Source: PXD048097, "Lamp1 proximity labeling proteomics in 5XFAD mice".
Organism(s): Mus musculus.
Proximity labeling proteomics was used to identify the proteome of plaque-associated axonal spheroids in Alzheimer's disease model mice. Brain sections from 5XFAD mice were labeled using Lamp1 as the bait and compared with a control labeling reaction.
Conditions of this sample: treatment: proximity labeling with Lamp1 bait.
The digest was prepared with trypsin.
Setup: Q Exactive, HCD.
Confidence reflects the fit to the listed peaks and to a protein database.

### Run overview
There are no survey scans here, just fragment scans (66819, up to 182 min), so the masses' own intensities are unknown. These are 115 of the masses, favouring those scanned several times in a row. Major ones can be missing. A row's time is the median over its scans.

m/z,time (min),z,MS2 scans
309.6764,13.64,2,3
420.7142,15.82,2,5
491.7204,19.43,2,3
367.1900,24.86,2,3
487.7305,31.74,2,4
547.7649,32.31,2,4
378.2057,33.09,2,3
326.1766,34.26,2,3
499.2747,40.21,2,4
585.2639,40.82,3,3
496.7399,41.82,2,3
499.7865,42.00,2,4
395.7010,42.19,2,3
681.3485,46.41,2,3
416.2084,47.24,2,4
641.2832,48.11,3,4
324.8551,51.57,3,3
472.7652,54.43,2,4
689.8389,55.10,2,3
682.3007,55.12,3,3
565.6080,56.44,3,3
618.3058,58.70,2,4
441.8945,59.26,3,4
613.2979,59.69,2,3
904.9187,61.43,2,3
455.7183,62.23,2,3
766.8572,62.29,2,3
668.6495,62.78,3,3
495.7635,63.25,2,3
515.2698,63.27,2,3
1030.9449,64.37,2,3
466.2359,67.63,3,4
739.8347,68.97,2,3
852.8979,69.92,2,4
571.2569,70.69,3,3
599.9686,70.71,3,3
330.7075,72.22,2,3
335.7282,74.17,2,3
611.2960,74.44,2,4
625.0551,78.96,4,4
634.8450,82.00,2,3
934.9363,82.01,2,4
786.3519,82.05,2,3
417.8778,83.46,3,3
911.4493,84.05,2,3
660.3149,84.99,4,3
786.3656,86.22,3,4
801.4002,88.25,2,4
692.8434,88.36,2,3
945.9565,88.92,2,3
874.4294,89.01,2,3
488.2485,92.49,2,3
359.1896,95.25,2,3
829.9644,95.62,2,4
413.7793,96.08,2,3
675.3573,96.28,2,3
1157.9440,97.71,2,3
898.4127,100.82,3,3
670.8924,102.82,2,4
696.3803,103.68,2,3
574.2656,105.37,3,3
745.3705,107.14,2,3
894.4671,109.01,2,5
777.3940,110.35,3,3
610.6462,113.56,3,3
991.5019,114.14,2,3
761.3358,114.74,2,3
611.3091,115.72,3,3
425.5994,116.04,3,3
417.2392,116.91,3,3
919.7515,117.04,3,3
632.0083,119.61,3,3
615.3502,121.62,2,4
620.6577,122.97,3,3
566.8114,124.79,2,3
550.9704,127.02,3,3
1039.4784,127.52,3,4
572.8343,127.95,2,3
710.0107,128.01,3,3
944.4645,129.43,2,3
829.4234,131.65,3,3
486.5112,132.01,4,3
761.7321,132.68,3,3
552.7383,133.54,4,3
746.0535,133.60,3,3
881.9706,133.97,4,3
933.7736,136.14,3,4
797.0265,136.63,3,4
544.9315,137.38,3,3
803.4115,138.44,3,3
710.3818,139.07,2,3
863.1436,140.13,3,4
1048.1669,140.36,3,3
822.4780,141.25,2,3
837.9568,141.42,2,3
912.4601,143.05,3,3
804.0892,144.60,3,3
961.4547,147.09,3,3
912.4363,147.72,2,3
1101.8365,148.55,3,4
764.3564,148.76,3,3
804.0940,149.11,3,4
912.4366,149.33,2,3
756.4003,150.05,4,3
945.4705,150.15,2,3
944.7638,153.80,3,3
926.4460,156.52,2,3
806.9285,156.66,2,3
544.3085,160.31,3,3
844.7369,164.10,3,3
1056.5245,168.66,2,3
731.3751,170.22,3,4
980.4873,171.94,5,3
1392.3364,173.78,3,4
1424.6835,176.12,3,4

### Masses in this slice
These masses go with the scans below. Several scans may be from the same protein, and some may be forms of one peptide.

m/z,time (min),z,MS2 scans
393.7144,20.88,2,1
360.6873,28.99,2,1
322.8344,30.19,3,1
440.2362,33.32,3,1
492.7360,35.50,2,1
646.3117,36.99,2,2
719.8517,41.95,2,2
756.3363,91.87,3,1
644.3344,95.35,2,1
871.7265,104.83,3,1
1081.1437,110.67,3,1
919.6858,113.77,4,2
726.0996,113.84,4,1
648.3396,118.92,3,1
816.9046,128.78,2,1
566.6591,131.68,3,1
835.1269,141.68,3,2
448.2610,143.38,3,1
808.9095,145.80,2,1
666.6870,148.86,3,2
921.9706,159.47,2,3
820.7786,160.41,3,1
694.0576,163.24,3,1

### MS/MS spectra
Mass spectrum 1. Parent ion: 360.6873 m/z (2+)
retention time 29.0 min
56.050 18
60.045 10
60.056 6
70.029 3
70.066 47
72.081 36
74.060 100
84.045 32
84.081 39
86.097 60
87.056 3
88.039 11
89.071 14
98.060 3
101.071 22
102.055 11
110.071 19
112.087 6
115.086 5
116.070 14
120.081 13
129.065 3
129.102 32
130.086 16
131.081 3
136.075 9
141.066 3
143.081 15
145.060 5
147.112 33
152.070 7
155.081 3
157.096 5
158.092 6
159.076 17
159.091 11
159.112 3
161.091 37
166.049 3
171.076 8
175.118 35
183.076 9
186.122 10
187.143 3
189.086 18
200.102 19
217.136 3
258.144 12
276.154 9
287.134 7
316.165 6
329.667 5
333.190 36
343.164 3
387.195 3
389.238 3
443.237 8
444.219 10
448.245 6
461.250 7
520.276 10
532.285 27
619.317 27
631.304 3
Peptide: TSASQAR (tentative, 60%) or TSAQSAR (doubtful, 25%)
Two adjacent residues could be the other way round.
From: Smoothelin (Smtn, Q921U8), if the peptide is right
Fragment assignments (best match): 60.045 imm S; 74.060 a1; 84.045 imm Q-NH3; 101.071 imm Q; 112.087 imm R-NH3; 158.092 y1-NH3; 161.091 a2; 171.076 b2-H2O; 175.118 y1; 189.086 b2; 287.134 internal-ASQ; 443.237 y4-H2O; 444.219 y4-NH3; 461.250 y4; 532.285 y5; 619.317 y6

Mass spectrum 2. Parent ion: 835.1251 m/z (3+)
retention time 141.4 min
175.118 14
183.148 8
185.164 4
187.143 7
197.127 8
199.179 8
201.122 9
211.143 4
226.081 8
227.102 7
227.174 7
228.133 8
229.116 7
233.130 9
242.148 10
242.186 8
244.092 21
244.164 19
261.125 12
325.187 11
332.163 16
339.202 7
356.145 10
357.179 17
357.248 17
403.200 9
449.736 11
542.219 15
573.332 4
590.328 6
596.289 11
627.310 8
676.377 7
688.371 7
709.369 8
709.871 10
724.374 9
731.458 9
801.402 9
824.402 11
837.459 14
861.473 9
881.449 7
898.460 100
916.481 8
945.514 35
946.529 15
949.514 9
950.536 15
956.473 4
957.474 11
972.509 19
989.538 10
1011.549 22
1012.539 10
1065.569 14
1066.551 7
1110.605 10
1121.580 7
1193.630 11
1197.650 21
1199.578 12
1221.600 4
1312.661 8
Peptide: LKPC[Carbamidomethyl]PAGIIDQLSVIPNSNEPLK (confident, 99%)
From: WD repeat-containing protein 7 (Wdr7, Q920I9)
Fragment assignments: 183.148 internal-IP-CO; 199.179 internal-II-CO; 201.122 internal-LS; 211.143 internal-IP; 227.102 internal-EP; 227.174 internal-II; 229.116 internal-ID; 242.148 internal-QL; 242.186 b2; 244.092 internal-DQ; 325.187 internal-IPN; 339.202 internal-PAGI; 357.248 y3; 449.736 y8 2+; 542.219 internal-PNSNE; 590.328 y11-H2O 2+; 688.371 b13-H2O 2+; 724.374 b7; 801.402 y7; 837.459 b8; 881.449 y8-NH3; 898.460 y8; 945.514 y18-H2O 2+; 950.536 b9; 1011.549 y9; 1065.569 b10; 1110.605 y10; 1193.630 b11; 1197.650 y11

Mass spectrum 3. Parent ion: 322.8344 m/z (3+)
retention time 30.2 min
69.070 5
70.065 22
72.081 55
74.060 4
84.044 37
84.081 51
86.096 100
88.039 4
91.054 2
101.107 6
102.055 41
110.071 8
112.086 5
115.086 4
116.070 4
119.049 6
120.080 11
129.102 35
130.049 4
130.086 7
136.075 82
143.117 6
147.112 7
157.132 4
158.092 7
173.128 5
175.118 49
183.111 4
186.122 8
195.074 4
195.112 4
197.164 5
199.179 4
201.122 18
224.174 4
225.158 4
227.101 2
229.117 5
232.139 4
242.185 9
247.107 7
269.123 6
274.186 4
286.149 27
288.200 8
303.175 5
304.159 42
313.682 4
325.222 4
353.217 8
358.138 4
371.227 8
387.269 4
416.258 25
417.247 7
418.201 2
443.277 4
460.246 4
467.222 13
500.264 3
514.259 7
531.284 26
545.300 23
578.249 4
Peptide: KLEEYER (confident, 99%)
From: Ras/Rap GTPase-activating protein SynGAP (Syngap1, F6SEU4)
Fragment assignments: 84.044 imm E-H2O; 84.081 imm K-NH3; 86.096 imm L/I; 101.107 a1; 102.055 imm E; 112.086 imm R-NH3; 136.075 imm Y; 158.092 y1-NH3; 175.118 y1; 224.174 b2-H2O; 225.158 b2-NH3; 242.185 b2; 286.149 y2-H2O; 304.159 y2; 353.217 b3-H2O; 371.227 b3; 467.222 y3; 500.264 b4; 578.249 y4-H2O

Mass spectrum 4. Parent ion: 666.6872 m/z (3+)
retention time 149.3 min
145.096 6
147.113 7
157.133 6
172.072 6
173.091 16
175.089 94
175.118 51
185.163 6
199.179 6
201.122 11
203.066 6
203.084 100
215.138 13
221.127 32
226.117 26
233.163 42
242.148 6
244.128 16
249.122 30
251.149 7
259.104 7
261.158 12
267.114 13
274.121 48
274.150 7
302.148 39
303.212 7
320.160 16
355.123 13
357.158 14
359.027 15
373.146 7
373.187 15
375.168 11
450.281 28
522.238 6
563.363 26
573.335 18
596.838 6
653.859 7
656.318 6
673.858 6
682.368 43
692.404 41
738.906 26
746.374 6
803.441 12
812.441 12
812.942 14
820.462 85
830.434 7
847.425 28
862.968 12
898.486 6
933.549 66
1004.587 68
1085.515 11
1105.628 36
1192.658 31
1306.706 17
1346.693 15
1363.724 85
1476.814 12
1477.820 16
Peptide: MAATFIGNSTAIQELFKR (confident, 99%)
From: Tubulin beta-4A chain (Tubb4a, Q9D6F9)
Fragment assignments: 145.096 internal-AT-CO; 172.072 internal-GN; 173.091 internal-AT; 175.089 a2; 175.118 y1; 203.084 b2; 221.127 internal-TF-CO; 226.117 internal-AAT-H2O; 233.163 internal-FI-CO; 242.148 internal-IQ; 244.128 internal-AAT; 249.122 internal-TF; 259.104 internal-GNS; 261.158 internal-FI; 274.121 b3; 302.148 internal-ATF-H2O; 303.212 y2; 320.160 internal-ATF; 357.158 b4-H2O; 375.168 b4; 450.281 y3; 522.238 b5; 563.363 y4; 596.838 y10 2+; 653.859 y11 2+; 673.858 y12-NH3 2+; 682.368 y12 2+; 692.404 y5; 738.906 y13 2+; 803.441 y6-NH3; 812.441 y14 2+; 812.942 y14 2+ isotope; 820.462 y6; 862.968 y15 2+; 898.486 y16 2+; 933.549 y7; 1004.587 y8; 1105.628 y9; 1192.658 y10; 1306.706 y11; 1346.693 y12-NH3; 1363.724 y12; 1476.814 y13; 1477.820 y13 isotope

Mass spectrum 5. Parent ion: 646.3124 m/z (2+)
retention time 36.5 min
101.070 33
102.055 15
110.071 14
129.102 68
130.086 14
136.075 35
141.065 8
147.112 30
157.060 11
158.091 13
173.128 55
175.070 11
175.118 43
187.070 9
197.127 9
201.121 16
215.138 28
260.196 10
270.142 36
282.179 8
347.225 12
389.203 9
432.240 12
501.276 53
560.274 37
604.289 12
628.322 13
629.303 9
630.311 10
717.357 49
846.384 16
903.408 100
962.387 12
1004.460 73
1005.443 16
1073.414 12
Peptide: none found

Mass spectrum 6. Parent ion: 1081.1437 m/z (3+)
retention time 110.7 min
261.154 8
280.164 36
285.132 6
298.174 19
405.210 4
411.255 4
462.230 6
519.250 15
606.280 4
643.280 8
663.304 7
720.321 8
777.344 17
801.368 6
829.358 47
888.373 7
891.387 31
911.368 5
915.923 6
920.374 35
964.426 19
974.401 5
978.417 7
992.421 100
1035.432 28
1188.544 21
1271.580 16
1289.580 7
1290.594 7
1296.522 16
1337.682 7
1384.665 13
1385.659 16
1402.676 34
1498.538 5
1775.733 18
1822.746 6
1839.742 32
Peptide: HFTEQWYPVTLPTGSGGSGGM[Oxidation]GSGGGGGSGGGSGGK (confident, 99%)
From: Ras/Rap GTPase-activating protein SynGAP (Syngap1, F6SEU4)
Fragment assignments: 261.154 y3; 280.164 internal-PVT-H2O; 285.132 b2; 298.174 internal-PVT; 405.210 y5; 411.255 internal-PVTL; 462.230 y6; 519.250 y7; 606.280 y8; 643.280 b5; 663.304 y9; 720.321 y10; 777.344 y11; 801.368 a6; 829.358 b6; 888.373 y25-CH4SO 2+; 891.387 y13; 911.368 y25-H2O 2+; 920.374 y25 2+; 964.426 a7; 974.401 b7-H2O; 978.417 y14; 992.421 b7; 1035.432 y15; 1188.544 b9; 1271.580 b10-H2O; 1289.580 b10; 1290.594 b10 isotope; 1296.522 y18; 1384.665 b11-H2O; 1385.659 b11-NH3; 1402.676 b11; 1775.733 y25-CH4SO; 1839.742 y25

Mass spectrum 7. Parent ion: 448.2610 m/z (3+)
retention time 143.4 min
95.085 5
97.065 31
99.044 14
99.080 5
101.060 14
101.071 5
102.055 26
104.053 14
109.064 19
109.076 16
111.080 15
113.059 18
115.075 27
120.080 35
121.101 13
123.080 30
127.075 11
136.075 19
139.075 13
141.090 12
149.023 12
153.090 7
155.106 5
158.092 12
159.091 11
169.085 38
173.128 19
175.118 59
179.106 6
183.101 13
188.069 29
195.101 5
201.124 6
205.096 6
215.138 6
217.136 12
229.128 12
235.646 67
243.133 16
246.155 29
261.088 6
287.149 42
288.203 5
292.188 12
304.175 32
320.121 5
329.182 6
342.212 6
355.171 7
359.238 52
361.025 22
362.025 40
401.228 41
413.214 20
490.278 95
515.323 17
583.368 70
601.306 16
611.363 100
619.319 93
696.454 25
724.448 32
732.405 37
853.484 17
Peptide: FRPPLLEMLAR (confident, 99%)
From: WD repeat-containing protein 7 (Wdr7, Q920I9)
Fragment assignments: 102.055 imm E; 104.053 imm M; 120.080 imm F; 158.092 y1-NH3; 175.118 y1; 215.138 internal-LE-CO; 229.128 y2-NH3; 243.133 internal-LE; 246.155 y2; 261.088 internal-EM; 287.149 b2-NH3; 304.175 b2; 342.212 y3-NH3; 359.238 y3; 401.228 b3; 490.278 y4; 583.368 a5; 601.306 y5-H2O; 611.363 b5; 619.319 y5; 696.454 a6; 724.448 b6; 732.405 y6; 853.484 b7

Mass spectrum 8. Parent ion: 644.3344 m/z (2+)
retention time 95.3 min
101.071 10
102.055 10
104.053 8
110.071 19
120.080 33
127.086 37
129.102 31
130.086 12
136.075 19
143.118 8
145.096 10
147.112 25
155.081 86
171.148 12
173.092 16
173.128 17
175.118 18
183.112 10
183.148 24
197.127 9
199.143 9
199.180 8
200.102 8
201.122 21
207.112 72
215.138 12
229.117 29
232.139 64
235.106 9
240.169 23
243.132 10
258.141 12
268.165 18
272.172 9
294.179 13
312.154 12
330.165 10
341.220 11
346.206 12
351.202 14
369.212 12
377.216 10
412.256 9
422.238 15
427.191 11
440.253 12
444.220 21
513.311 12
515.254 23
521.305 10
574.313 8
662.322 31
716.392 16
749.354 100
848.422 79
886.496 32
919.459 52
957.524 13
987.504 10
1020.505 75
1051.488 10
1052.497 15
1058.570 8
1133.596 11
Peptide: GPITAVSFAPDGR (fairly confident, 90%)
From: WD repeat-containing protein 7 (Wdr7, Q920I9)
Fragment assignments: 120.080 imm F; 127.086 a2; 145.096 internal-TA-CO; 155.081 b2; 173.092 internal-TA; 175.118 y1; 197.127 internal-IT-H2O; 207.112 internal-SF-CO; 215.138 internal-IT; 232.139 y2; 235.106 internal-SF; 240.169 a3; 268.165 b3; 351.202 b4-H2O; 369.212 b4; 412.256 a5; 422.238 b5-H2O; 427.191 y4-NH3; 440.253 b5; 444.220 y4; 515.254 y5; 521.305 b6-H2O; 662.322 y6; 749.354 y7; 848.422 y8; 919.459 y9; 1020.505 y10; 1133.596 y11

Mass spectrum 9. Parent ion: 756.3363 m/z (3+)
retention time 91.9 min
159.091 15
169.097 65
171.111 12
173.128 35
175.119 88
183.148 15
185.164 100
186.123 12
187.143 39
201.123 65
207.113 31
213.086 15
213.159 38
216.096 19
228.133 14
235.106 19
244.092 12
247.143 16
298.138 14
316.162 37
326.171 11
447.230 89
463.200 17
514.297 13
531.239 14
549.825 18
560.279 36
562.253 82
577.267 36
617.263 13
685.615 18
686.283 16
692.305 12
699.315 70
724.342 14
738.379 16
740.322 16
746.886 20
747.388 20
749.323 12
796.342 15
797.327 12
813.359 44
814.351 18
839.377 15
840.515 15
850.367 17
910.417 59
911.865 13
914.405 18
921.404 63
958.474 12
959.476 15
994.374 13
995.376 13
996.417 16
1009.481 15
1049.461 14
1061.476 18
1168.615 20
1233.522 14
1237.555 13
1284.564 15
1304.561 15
Peptide: VIPAFM[Oxidation]C[Carbamidomethyl]QAGDFTNHN[Deamidated]GTGGR (confident, 98%)
From: Peptidyl-prolyl cis-trans isomerase F, mitochondrial (Ppif, Q99KR7)
Fragment assignments: 175.119 y1; 185.164 a2; 213.159 b2; 216.096 internal-GTG; 244.092 internal-AGD; 316.162 internal-PAF; 447.230 y5; 463.200 internal-PAFM[Oxidation]; 531.239 y10 2+; 562.253 y6; 617.263 y12 2+; 685.615 y19 3+; 699.315 y7; 813.359 y8; 914.405 y9; 1061.476 y10; 1233.522 y12; 1304.561 y13

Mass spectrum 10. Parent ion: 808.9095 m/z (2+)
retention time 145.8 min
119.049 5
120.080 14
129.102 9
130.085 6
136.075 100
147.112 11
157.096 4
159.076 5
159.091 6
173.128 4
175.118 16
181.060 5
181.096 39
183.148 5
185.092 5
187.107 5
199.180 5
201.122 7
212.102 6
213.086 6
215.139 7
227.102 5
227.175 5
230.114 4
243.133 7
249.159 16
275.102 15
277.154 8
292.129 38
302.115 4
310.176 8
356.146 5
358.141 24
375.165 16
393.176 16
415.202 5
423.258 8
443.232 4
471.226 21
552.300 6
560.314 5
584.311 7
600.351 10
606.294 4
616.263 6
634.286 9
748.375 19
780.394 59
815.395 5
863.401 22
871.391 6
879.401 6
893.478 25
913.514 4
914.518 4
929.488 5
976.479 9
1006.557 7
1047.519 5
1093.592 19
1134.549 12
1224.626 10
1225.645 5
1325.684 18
Peptide: YQTMSILPMELYK (confident, 99%)
From: Ras/Rap GTPase-activating protein SynGAP (Syngap1, F6SEU4)
Fragment assignments: 129.102 y1-H2O; 130.085 y1-NH3; 136.075 imm Y; 147.112 y1; 173.128 internal-SI-CO; 199.180 internal-IL-CO; 201.122 internal-SI; 212.102 internal-QT-H2O; 215.139 internal-EL-CO; 227.175 internal-IL; 230.114 internal-QT; 243.133 internal-EL; 249.159 internal-LY-CO; 275.102 b2-NH3; 277.154 internal-LY; 292.129 b2; 310.176 y2; 358.141 internal-PME; 375.165 b3-H2O; 393.176 b3; 423.258 y3; 471.226 internal-LPME; 552.300 y4; 634.286 internal-PMELY; 780.394 y6; 893.478 y7; 1006.557 y8; 1093.592 y9; 1224.626 y10; 1325.684 y11

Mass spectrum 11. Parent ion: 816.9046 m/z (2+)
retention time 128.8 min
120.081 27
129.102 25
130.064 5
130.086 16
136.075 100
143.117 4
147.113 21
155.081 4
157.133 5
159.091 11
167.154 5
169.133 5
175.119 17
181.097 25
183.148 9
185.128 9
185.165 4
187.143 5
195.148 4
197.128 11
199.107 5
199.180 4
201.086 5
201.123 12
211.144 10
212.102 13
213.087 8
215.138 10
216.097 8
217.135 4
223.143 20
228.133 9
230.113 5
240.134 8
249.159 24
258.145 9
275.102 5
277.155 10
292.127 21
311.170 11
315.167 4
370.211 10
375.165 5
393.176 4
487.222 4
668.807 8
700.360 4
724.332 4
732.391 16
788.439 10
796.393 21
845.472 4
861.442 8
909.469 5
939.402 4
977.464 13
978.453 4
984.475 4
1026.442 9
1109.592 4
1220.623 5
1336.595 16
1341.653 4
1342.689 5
Compared with scan 10, the neutral mass is about 15.99 Da heavier. Shared peaks include scan 10's b2, b3 and y1. Moved by the same mass: that scan's y6 to 796.393, y7 to 909.469, y9 to 1109.592, y11 to 1341.653.
Peptide: YQTMSILPM[Oxidation]ELYK (confident, 99%)
From: Ras/Rap GTPase-activating protein SynGAP (Syngap1, F6SEU4)
Fragment assignments: 129.102 y1-H2O; 130.086 y1-NH3; 136.075 imm Y; 147.113 y1; 275.102 b2-NH3; 292.127 b2; 375.165 b3-H2O; 393.176 b3; 487.222 internal-LPM[Oxidation]E; 724.332 b6; 732.391 y6-CH4SO; 796.393 y6; 845.472 y7-CH4SO; 909.469 y7; 1109.592 y9; 1341.653 y11

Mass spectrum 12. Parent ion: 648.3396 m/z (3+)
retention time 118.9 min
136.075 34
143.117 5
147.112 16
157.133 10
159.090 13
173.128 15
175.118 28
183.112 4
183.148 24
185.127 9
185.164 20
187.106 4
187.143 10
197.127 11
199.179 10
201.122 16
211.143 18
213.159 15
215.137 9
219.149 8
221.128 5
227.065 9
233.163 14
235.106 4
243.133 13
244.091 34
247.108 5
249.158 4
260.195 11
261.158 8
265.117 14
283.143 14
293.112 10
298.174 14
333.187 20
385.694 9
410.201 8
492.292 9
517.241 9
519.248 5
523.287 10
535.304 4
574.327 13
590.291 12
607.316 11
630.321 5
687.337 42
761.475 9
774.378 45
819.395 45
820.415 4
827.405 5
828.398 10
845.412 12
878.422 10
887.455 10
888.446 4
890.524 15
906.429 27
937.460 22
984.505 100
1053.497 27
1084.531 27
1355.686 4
Peptide: QLANITM[Oxidation]GLPLSPAADSAR isolated at M+1 (confident, 98%)
From: WD repeat-containing protein 7 (Wdr7, Q920I9)
Fragment assignments: 175.118 y1; 298.174 internal-PLS; 333.187 y3; 410.201 b4-NH3; 519.248 y5; 523.287 b5-NH3; 590.291 y6; 687.337 y7; 774.378 y8; 827.405 b8-H2O; 828.398 b8-NH3; 845.412 b8; 887.455 y9; 984.505 y10

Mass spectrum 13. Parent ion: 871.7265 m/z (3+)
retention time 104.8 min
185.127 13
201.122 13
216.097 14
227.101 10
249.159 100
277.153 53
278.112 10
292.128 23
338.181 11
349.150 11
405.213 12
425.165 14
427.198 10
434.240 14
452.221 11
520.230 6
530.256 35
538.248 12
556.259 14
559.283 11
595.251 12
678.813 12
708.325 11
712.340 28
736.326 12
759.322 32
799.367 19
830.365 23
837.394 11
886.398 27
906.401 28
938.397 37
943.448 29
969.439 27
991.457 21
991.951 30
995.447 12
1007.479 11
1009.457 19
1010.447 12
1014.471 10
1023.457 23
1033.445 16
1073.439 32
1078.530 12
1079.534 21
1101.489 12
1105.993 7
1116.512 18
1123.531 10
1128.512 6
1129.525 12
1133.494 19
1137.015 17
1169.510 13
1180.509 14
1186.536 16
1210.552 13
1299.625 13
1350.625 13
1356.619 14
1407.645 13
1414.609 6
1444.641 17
Peptide: LYAGYGLSESTGPHFM[Oxidation]SSPYNYR (confident, 99%)
From: Long-chain-fatty-acid--CoA ligase ACSBG1 (Acsbg1, Q99PU5)
Fragment assignments: 249.159 a2; 277.153 b2; 278.112 internal-GYG; 292.128 internal-YAG; 338.181 y2; 349.150 internal-AGYG; 405.213 b4; 452.221 y3; 708.325 b14-H2O 2+; 712.340 y5; 736.326 y12 2+; 799.367 y6; 830.365 y14 2+; 886.398 y7; 906.401 y16-CH4SO 2+; 938.397 y16 2+; 969.439 y8-CH4SO; 991.457 y18-CH4SO 2+; 991.951 y18-CH4SO 2+ isotope; 1023.457 y18 2+; 1033.445 y8; 1101.489 y20-CH4SO 2+; 1116.512 y9-CH4SO; 1133.494 y20 2+; 1180.509 y9; 1350.625 y11-CH4SO; 1407.645 y12-CH4SO; 1414.609 y11

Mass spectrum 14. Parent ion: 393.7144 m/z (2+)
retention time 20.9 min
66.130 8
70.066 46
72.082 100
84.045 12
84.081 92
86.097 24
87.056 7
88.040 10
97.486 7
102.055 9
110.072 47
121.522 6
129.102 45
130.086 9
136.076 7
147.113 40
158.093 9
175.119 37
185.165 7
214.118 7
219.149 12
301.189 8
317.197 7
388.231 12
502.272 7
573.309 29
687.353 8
Peptide: VNANAAAR (confident, 99%)
From: Long-chain-fatty-acid--CoA ligase ACSBG1 (Acsbg1, Q99PU5)
Fragment assignments: 72.082 imm V; 87.056 imm N; 158.093 y1-NH3; 175.119 y1; 214.118 b2; 317.197 y3; 388.231 y4; 502.272 y5; 573.309 y6; 687.353 y7

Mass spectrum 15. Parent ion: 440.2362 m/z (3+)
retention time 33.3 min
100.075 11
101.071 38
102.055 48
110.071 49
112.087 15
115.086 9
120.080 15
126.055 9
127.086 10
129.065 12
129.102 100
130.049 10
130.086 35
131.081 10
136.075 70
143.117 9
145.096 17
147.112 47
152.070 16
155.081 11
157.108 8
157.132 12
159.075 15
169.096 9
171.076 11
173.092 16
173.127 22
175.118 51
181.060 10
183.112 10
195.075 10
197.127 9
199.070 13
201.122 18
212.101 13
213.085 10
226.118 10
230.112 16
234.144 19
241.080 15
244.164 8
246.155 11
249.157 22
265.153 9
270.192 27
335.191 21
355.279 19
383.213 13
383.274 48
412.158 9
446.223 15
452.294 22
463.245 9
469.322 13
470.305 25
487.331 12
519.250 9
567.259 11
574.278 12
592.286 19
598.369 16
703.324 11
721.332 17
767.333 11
Peptide: RLLSQEEQTSK (confident, 99%)
From: Ras/Rap GTPase-activating protein SynGAP (Syngap1, F6SEU4)
Fragment assignments: 101.071 imm Q; 102.055 imm E; 112.087 imm R-NH3; 127.086 b2-NH3 2+; 129.102 y1-H2O; 130.086 y1-NH3; 147.112 y1; 234.144 y2; 270.192 b2; 335.191 y3; 355.279 a3; 383.274 b3; 446.223 y4-NH3; 452.294 b4-H2O; 463.245 y4; 470.305 b4; 574.278 y5-H2O; 592.286 y5; 598.369 b5; 703.324 y6-H2O; 721.332 y6

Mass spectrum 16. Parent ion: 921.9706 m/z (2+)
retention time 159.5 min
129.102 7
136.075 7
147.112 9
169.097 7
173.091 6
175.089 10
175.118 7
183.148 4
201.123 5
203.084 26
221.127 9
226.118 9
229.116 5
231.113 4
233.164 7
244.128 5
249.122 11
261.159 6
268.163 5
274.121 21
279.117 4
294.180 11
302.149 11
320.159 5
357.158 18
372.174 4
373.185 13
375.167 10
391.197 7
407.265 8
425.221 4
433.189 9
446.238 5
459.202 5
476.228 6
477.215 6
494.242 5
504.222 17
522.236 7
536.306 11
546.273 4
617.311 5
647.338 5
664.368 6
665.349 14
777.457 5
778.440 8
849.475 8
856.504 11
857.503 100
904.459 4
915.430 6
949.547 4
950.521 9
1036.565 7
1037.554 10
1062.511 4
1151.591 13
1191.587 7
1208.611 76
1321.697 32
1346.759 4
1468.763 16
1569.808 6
Compared with scan 4, the neutral mass is about 155.11 Da lighter. The peaks in common include scan 4's b2, b3, b4 and b5. Moved by the same mass: that scan's y6 to 665.349 (y5 here), y7 to 778.440 (y6 here), y8 to 849.475 (y7 here), y9 to 950.521 (y8 here), y10 to 1037.554 (y9 here).
Peptide: MAATFIGNSTAIQ[Deamidated]ELFK (fairly confident, 95%)
From: Tubulin beta-4A chain (Tubb4a, Q9D6F9)
Fragment assignments: 129.102 y1-H2O; 147.112 y1; 173.091 internal-AT; 175.089 a2; 203.084 b2; 221.127 internal-TF-CO; 226.118 internal-AAT-H2O; 231.113 internal-TF-H2O; 233.164 internal-FI-CO; 244.128 internal-AAT; 249.122 internal-TF; 261.159 internal-FI; 274.121 b3; 294.180 y2; 302.149 internal-ATF-H2O; 320.159 internal-ATF; 357.158 b4-H2O; 372.174 internal-IQ[Deamidated]E; 375.167 b4; 391.197 internal-AATF; 407.265 y3; 494.242 a5; 504.222 b5-H2O; 522.236 b5; 536.306 y4; 617.311 b6-H2O; 647.338 y5-H2O; 665.349 y5; 778.440 y6; 849.475 y7; 950.521 y8; 1037.554 y9; 1151.591 y10; 1191.587 y11-NH3; 1208.611 y11; 1321.697 y12; 1468.763 y13; 1569.808 y14

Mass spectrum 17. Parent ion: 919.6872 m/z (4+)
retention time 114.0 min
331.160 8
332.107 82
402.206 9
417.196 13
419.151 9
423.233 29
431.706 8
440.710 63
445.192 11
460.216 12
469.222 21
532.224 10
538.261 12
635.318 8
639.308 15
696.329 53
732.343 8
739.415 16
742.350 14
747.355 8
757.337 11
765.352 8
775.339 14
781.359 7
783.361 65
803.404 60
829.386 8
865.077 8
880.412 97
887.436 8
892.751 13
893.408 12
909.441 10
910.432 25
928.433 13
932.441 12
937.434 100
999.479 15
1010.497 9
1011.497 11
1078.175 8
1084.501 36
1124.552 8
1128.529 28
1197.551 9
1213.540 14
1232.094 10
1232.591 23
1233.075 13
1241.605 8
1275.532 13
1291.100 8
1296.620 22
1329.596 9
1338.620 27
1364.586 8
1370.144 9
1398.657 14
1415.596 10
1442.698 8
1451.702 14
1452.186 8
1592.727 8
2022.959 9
Peptide: SEDLSSGVPKPPAASILHSHSYSDEFGPSGTDFTR (fairly confident, 90%)
From: Ras/Rap GTPase-activating protein SynGAP (Syngap1, F6SEU4)
Fragment assignments: 331.160 internal-SSGV; 332.107 b3; 417.196 a4; 423.233 y3; 431.706 y8-H2O 2+; 440.710 y8 2+; 445.192 b4; 460.216 y9-H2O 2+; 469.222 y9 2+; 532.224 b5; 538.261 y4; 639.308 y5; 696.329 y6; 747.355 a8; 757.337 b8-H2O; 765.352 y7-H2O; 775.339 b8; 783.361 y7; 880.412 y8; 892.751 y25 3+; 937.434 y9; 1084.501 y10; 1213.540 y11; 1232.094 b24 2+; 1232.591 b24 2+ isotope; 1296.620 b25 2+; 1338.620 y25 2+; 1370.144 b26 2+; 1398.657 b27 2+; 1415.596 y13

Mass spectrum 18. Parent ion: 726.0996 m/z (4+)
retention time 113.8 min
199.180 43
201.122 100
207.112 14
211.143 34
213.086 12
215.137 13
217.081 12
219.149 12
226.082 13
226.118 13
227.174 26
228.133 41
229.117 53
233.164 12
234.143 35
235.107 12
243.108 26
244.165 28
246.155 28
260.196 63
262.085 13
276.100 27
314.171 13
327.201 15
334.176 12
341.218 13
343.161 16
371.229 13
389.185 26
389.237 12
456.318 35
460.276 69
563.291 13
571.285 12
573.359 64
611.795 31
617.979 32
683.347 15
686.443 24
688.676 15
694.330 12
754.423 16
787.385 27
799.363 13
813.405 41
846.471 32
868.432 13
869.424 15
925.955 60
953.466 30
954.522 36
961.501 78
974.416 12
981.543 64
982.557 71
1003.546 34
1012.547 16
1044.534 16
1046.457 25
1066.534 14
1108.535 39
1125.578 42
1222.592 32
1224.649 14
Peptide: M[Oxidation]QLASFLEDPQYQDQHSLHTEVIR (fairly confident, 90%)
From: RAB11-binding protein RELCH (Relch, Q148V7)
Fragment assignments: 276.100 b2; 389.185 b3; 694.330 b6; 754.423 y6; 813.405 y13 2+; 868.432 y14-H2O 2+; 925.955 y15 2+; 954.522 y8; 974.416 b16 2+

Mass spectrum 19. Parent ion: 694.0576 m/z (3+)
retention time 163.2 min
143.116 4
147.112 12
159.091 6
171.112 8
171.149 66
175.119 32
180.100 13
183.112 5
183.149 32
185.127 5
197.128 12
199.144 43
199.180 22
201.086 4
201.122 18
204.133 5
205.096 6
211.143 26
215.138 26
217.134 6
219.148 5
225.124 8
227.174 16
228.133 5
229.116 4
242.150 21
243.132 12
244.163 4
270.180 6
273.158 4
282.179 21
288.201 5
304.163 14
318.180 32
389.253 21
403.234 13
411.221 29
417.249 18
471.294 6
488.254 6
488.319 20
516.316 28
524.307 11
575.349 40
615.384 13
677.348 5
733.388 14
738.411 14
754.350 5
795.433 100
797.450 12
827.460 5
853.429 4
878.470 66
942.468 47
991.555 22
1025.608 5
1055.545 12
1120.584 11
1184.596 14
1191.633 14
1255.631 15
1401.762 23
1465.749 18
Peptide: VVLGFVPLAEIM[Oxidation]GYSTVLR (confident, 99%)
From: Ribosome-releasing factor 2, mitochondrial (Gfm2, Q8R2Q4)
Fragment assignments: 143.116 internal-LG-CO; 171.112 internal-LG; 171.149 a2; 175.119 y1; 183.112 internal-TV-H2O; 183.149 internal-PL-CO; 185.127 internal-LA; 197.128 internal-VP; 199.144 b2; 201.086 internal-AE; 201.122 internal-TV; 205.096 internal-GF; 211.143 internal-PL; 215.138 internal-EI-CO; 225.124 internal-EI-H2O; 243.132 internal-EI; 270.180 internal-VLG; 282.179 internal-PLA; 288.201 y2; 304.163 internal-GFV; 318.180 internal-LGF; 411.221 internal-PLAE; 417.249 internal-VLGF; 471.294 y4-NH3; 488.319 y4; 516.316 b5; 524.307 internal-PLAEI; 575.349 y5; 615.384 b6; 733.388 y13 2+; 738.411 y6; 795.433 y7; 878.470 y8-CH4SO; 942.468 y8; 991.555 y9-CH4SO; 1025.608 b10; 1055.545 y9; 1184.596 y10; 1191.633 y11-CH4SO; 1255.631 y11; 1401.762 y13-CH4SO

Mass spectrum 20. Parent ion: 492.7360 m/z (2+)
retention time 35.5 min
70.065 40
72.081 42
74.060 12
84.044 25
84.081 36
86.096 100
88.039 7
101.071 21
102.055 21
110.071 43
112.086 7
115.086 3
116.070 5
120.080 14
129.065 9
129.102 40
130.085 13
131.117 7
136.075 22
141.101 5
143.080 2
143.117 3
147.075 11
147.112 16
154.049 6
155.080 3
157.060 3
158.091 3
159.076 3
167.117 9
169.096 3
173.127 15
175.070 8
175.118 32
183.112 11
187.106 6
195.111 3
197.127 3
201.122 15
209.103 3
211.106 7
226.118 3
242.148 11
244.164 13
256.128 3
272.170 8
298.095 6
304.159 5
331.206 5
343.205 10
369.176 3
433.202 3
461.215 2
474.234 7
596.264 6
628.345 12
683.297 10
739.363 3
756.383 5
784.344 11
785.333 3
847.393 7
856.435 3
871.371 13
Peptide: ISTSYEER (confident, 99%)
From: WD repeat-containing protein 7 (Wdr7, Q920I9)
Fragment assignments: 74.060 imm T; 84.044 imm E-H2O; 86.096 imm L/I; 102.055 imm E; 112.086 imm R-NH3; 136.075 imm Y; 158.091 y1-NH3; 173.127 a2; 175.118 y1; 183.112 b2-H2O; 201.122 b2; 304.159 y2; 433.202 y3; 596.264 y4; 683.297 y5; 784.344 y6; 871.371 y7

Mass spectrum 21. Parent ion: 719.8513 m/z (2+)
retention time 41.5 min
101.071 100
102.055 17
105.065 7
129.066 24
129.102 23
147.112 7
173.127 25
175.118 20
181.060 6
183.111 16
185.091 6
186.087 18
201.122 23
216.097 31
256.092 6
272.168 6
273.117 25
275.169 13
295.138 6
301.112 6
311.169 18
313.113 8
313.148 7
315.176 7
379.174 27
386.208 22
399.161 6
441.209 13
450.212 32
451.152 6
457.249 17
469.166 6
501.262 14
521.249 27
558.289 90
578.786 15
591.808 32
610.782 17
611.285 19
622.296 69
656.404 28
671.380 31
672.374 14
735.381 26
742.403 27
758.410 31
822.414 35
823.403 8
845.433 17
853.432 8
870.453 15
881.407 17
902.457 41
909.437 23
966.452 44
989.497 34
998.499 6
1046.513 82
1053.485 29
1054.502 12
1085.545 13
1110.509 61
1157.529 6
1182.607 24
Peptide: LSQGSGSSITAAGM[Oxidation]R (confident, 99%)
From: Ras/Rap GTPase-activating protein SynGAP (Syngap1, F6SEU4)
Fragment assignments: 101.071 imm Q; 173.127 a2; 175.118 y1; 183.111 b2-H2O; 201.122 b2; 273.117 internal-SQG; 311.169 b3-H2O; 315.176 y3-CH4SO; 379.174 y3; 386.208 b4; 450.212 y4; 457.249 y5-CH4SO; 521.249 y5; 610.782 y13-H2O 2+; 611.285 y13-NH3 2+; 622.296 y6; 671.380 y7-CH4SO; 735.381 y7; 758.410 y8-CH4SO; 822.414 y8; 909.437 y9; 966.452 y10; 989.497 b11; 1046.513 y12-CH4SO; 1053.485 y11; 1110.509 y12

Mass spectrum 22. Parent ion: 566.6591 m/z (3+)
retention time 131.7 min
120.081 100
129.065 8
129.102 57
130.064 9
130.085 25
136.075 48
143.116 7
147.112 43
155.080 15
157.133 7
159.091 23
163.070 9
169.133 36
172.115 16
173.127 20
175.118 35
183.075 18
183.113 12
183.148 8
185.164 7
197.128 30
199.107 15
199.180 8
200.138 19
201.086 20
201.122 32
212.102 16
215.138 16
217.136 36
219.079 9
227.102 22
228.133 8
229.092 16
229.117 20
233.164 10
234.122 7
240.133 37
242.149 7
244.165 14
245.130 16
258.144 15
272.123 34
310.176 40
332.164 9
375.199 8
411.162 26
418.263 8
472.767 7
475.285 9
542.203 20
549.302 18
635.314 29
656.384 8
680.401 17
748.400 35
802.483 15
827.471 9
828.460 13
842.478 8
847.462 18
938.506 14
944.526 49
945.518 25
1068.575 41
Peptide: VTLAQAAVPVLC[Carbamidomethyl]GSALK (confident, 99%)
From: Ribosome-releasing factor 2, mitochondrial (Gfm2, Q8R2Q4)
Fragment assignments: 129.102 y1-H2O; 130.085 y1-NH3; 147.112 y1; 173.127 a2; 183.113 b2-H2O; 201.122 b2; 242.149 internal-AAV; 418.263 y4; 472.767 y9 2+; 475.285 y5; 549.302 y11-NH3 2+; 635.314 y6; 748.400 y7; 847.462 y8; 944.526 y9

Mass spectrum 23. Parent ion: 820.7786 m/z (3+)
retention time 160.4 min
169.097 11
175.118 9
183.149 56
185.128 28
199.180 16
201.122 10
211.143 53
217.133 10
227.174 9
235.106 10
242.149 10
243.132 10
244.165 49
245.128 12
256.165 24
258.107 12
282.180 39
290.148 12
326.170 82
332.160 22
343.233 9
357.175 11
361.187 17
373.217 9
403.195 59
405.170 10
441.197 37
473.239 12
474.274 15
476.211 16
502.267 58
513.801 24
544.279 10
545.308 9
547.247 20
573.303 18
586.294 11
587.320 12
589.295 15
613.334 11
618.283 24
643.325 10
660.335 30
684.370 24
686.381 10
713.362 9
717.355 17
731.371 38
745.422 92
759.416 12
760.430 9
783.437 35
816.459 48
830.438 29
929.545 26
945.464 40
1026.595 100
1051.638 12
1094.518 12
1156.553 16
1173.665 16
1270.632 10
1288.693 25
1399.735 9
Peptide: PHSALLGADARPGLKGSRTGSAGAGR (doubtful, 30%) or LEDKISLLNNEKWSLMEQIR isolated at M+1 (doubtful, 5%)
More than one peptide fits the precursor and some of the fragments.
Fragment assignments (best match): 175.118 y1; 544.279 y12-NH3 2+; 613.334 b13-H2O 2+; 686.381 y15 2+

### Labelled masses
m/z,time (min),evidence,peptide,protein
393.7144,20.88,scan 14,VNANAAAR,Acsbg1
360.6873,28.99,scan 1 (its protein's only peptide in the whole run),TSASQAR (uncertain),"Smtn, if the peptide is right (rests on one peptide)"
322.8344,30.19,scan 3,KLEEYER,Syngap1
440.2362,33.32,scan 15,RLLSQEEQTSK,Syngap1
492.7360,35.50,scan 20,ISTSYEER,Wdr7
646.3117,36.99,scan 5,unassigned,-
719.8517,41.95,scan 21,LSQGSGSSITAAGM[Oxidation]R,Syngap1
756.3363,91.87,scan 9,VIPAFM[Oxidation]C[Carbamidomethyl]QAGDFTNHN[Deamidated]GTGGR,Ppif
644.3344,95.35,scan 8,GPITAVSFAPDGR,Wdr7
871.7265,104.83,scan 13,LYAGYGLSESTGPHFM[Oxidation]SSPYNYR,Acsbg1
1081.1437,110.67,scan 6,HFTEQWYPVTLPTGSGGSGGM[Oxidation]GSGGGGGSGGGSGGK,Syngap1
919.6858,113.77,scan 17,SEDLSSGVPKPPAASILHSHSYSDEFGPSGTDFTR,Syngap1
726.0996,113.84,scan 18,M[Oxidation]QLASFLEDPQYQDQHSLHTEVIR,Relch
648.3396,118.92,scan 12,QLANITM[Oxidation]GLPLSPAADSAR isolated at M+1,Wdr7
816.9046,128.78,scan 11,YQTMSILPM[Oxidation]ELYK,Syngap1
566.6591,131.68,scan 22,VTLAQAAVPVLC[Carbamidomethyl]GSALK,Gfm2
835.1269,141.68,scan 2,LKPC[Carbamidomethyl]PAGIIDQLSVIPNSNEPLK,Wdr7
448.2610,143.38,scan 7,FRPPLLEMLAR,Wdr7
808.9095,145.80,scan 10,YQTMSILPMELYK,Syngap1
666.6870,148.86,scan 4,MAATFIGNSTAIQELFKR,Tubb4a
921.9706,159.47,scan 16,MAATFIGNSTAIQ[Deamidated]ELFK,Tubb4a
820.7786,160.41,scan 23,PHSALLGADARPGLKGSRTGSAGAGR (only a guess),-
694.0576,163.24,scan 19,VVLGFVPLAEIM[Oxidation]GYSTVLR,Gfm2

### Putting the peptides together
- Scans 2, 7, 8, 12 and 20: 5 peptides of WD repeat-containing protein 7 (Wdr7, Q920I9). These scans cover residues 386-408, 1003-1013, 1112-1119, 1234-1252 and 1394-1406 of its 1489 residues.
- Scans 3, 6, 10, 11, 15, 17 and 21: 6 peptides of Ras/Rap GTPase-activating protein SynGAP (Syngap1, F6SEU4). These scans cover residues 357-392, 406-418, 891-905, 985-1019 and 1212-1229 of its 1340 residues.
- Scans 4 and 16: 2 peptides of Tubulin beta-4A chain (Tubb4a, Q9D6F9). These scans cover residues 363-380 of its 444 residues.
- Scans 13 and 14: 2 peptides of Long-chain-fatty-acid--CoA ligase ACSBG1 (Acsbg1, Q99PU5). These scans cover residues 467-489 and 665-672 of its 721 residues.
- Scans 19 and 22: 2 peptides of Ribosome-releasing factor 2, mitochondrial (Gfm2, Q8R2Q4). These scans cover residues 318-334 and 723-741 of its 779 residues.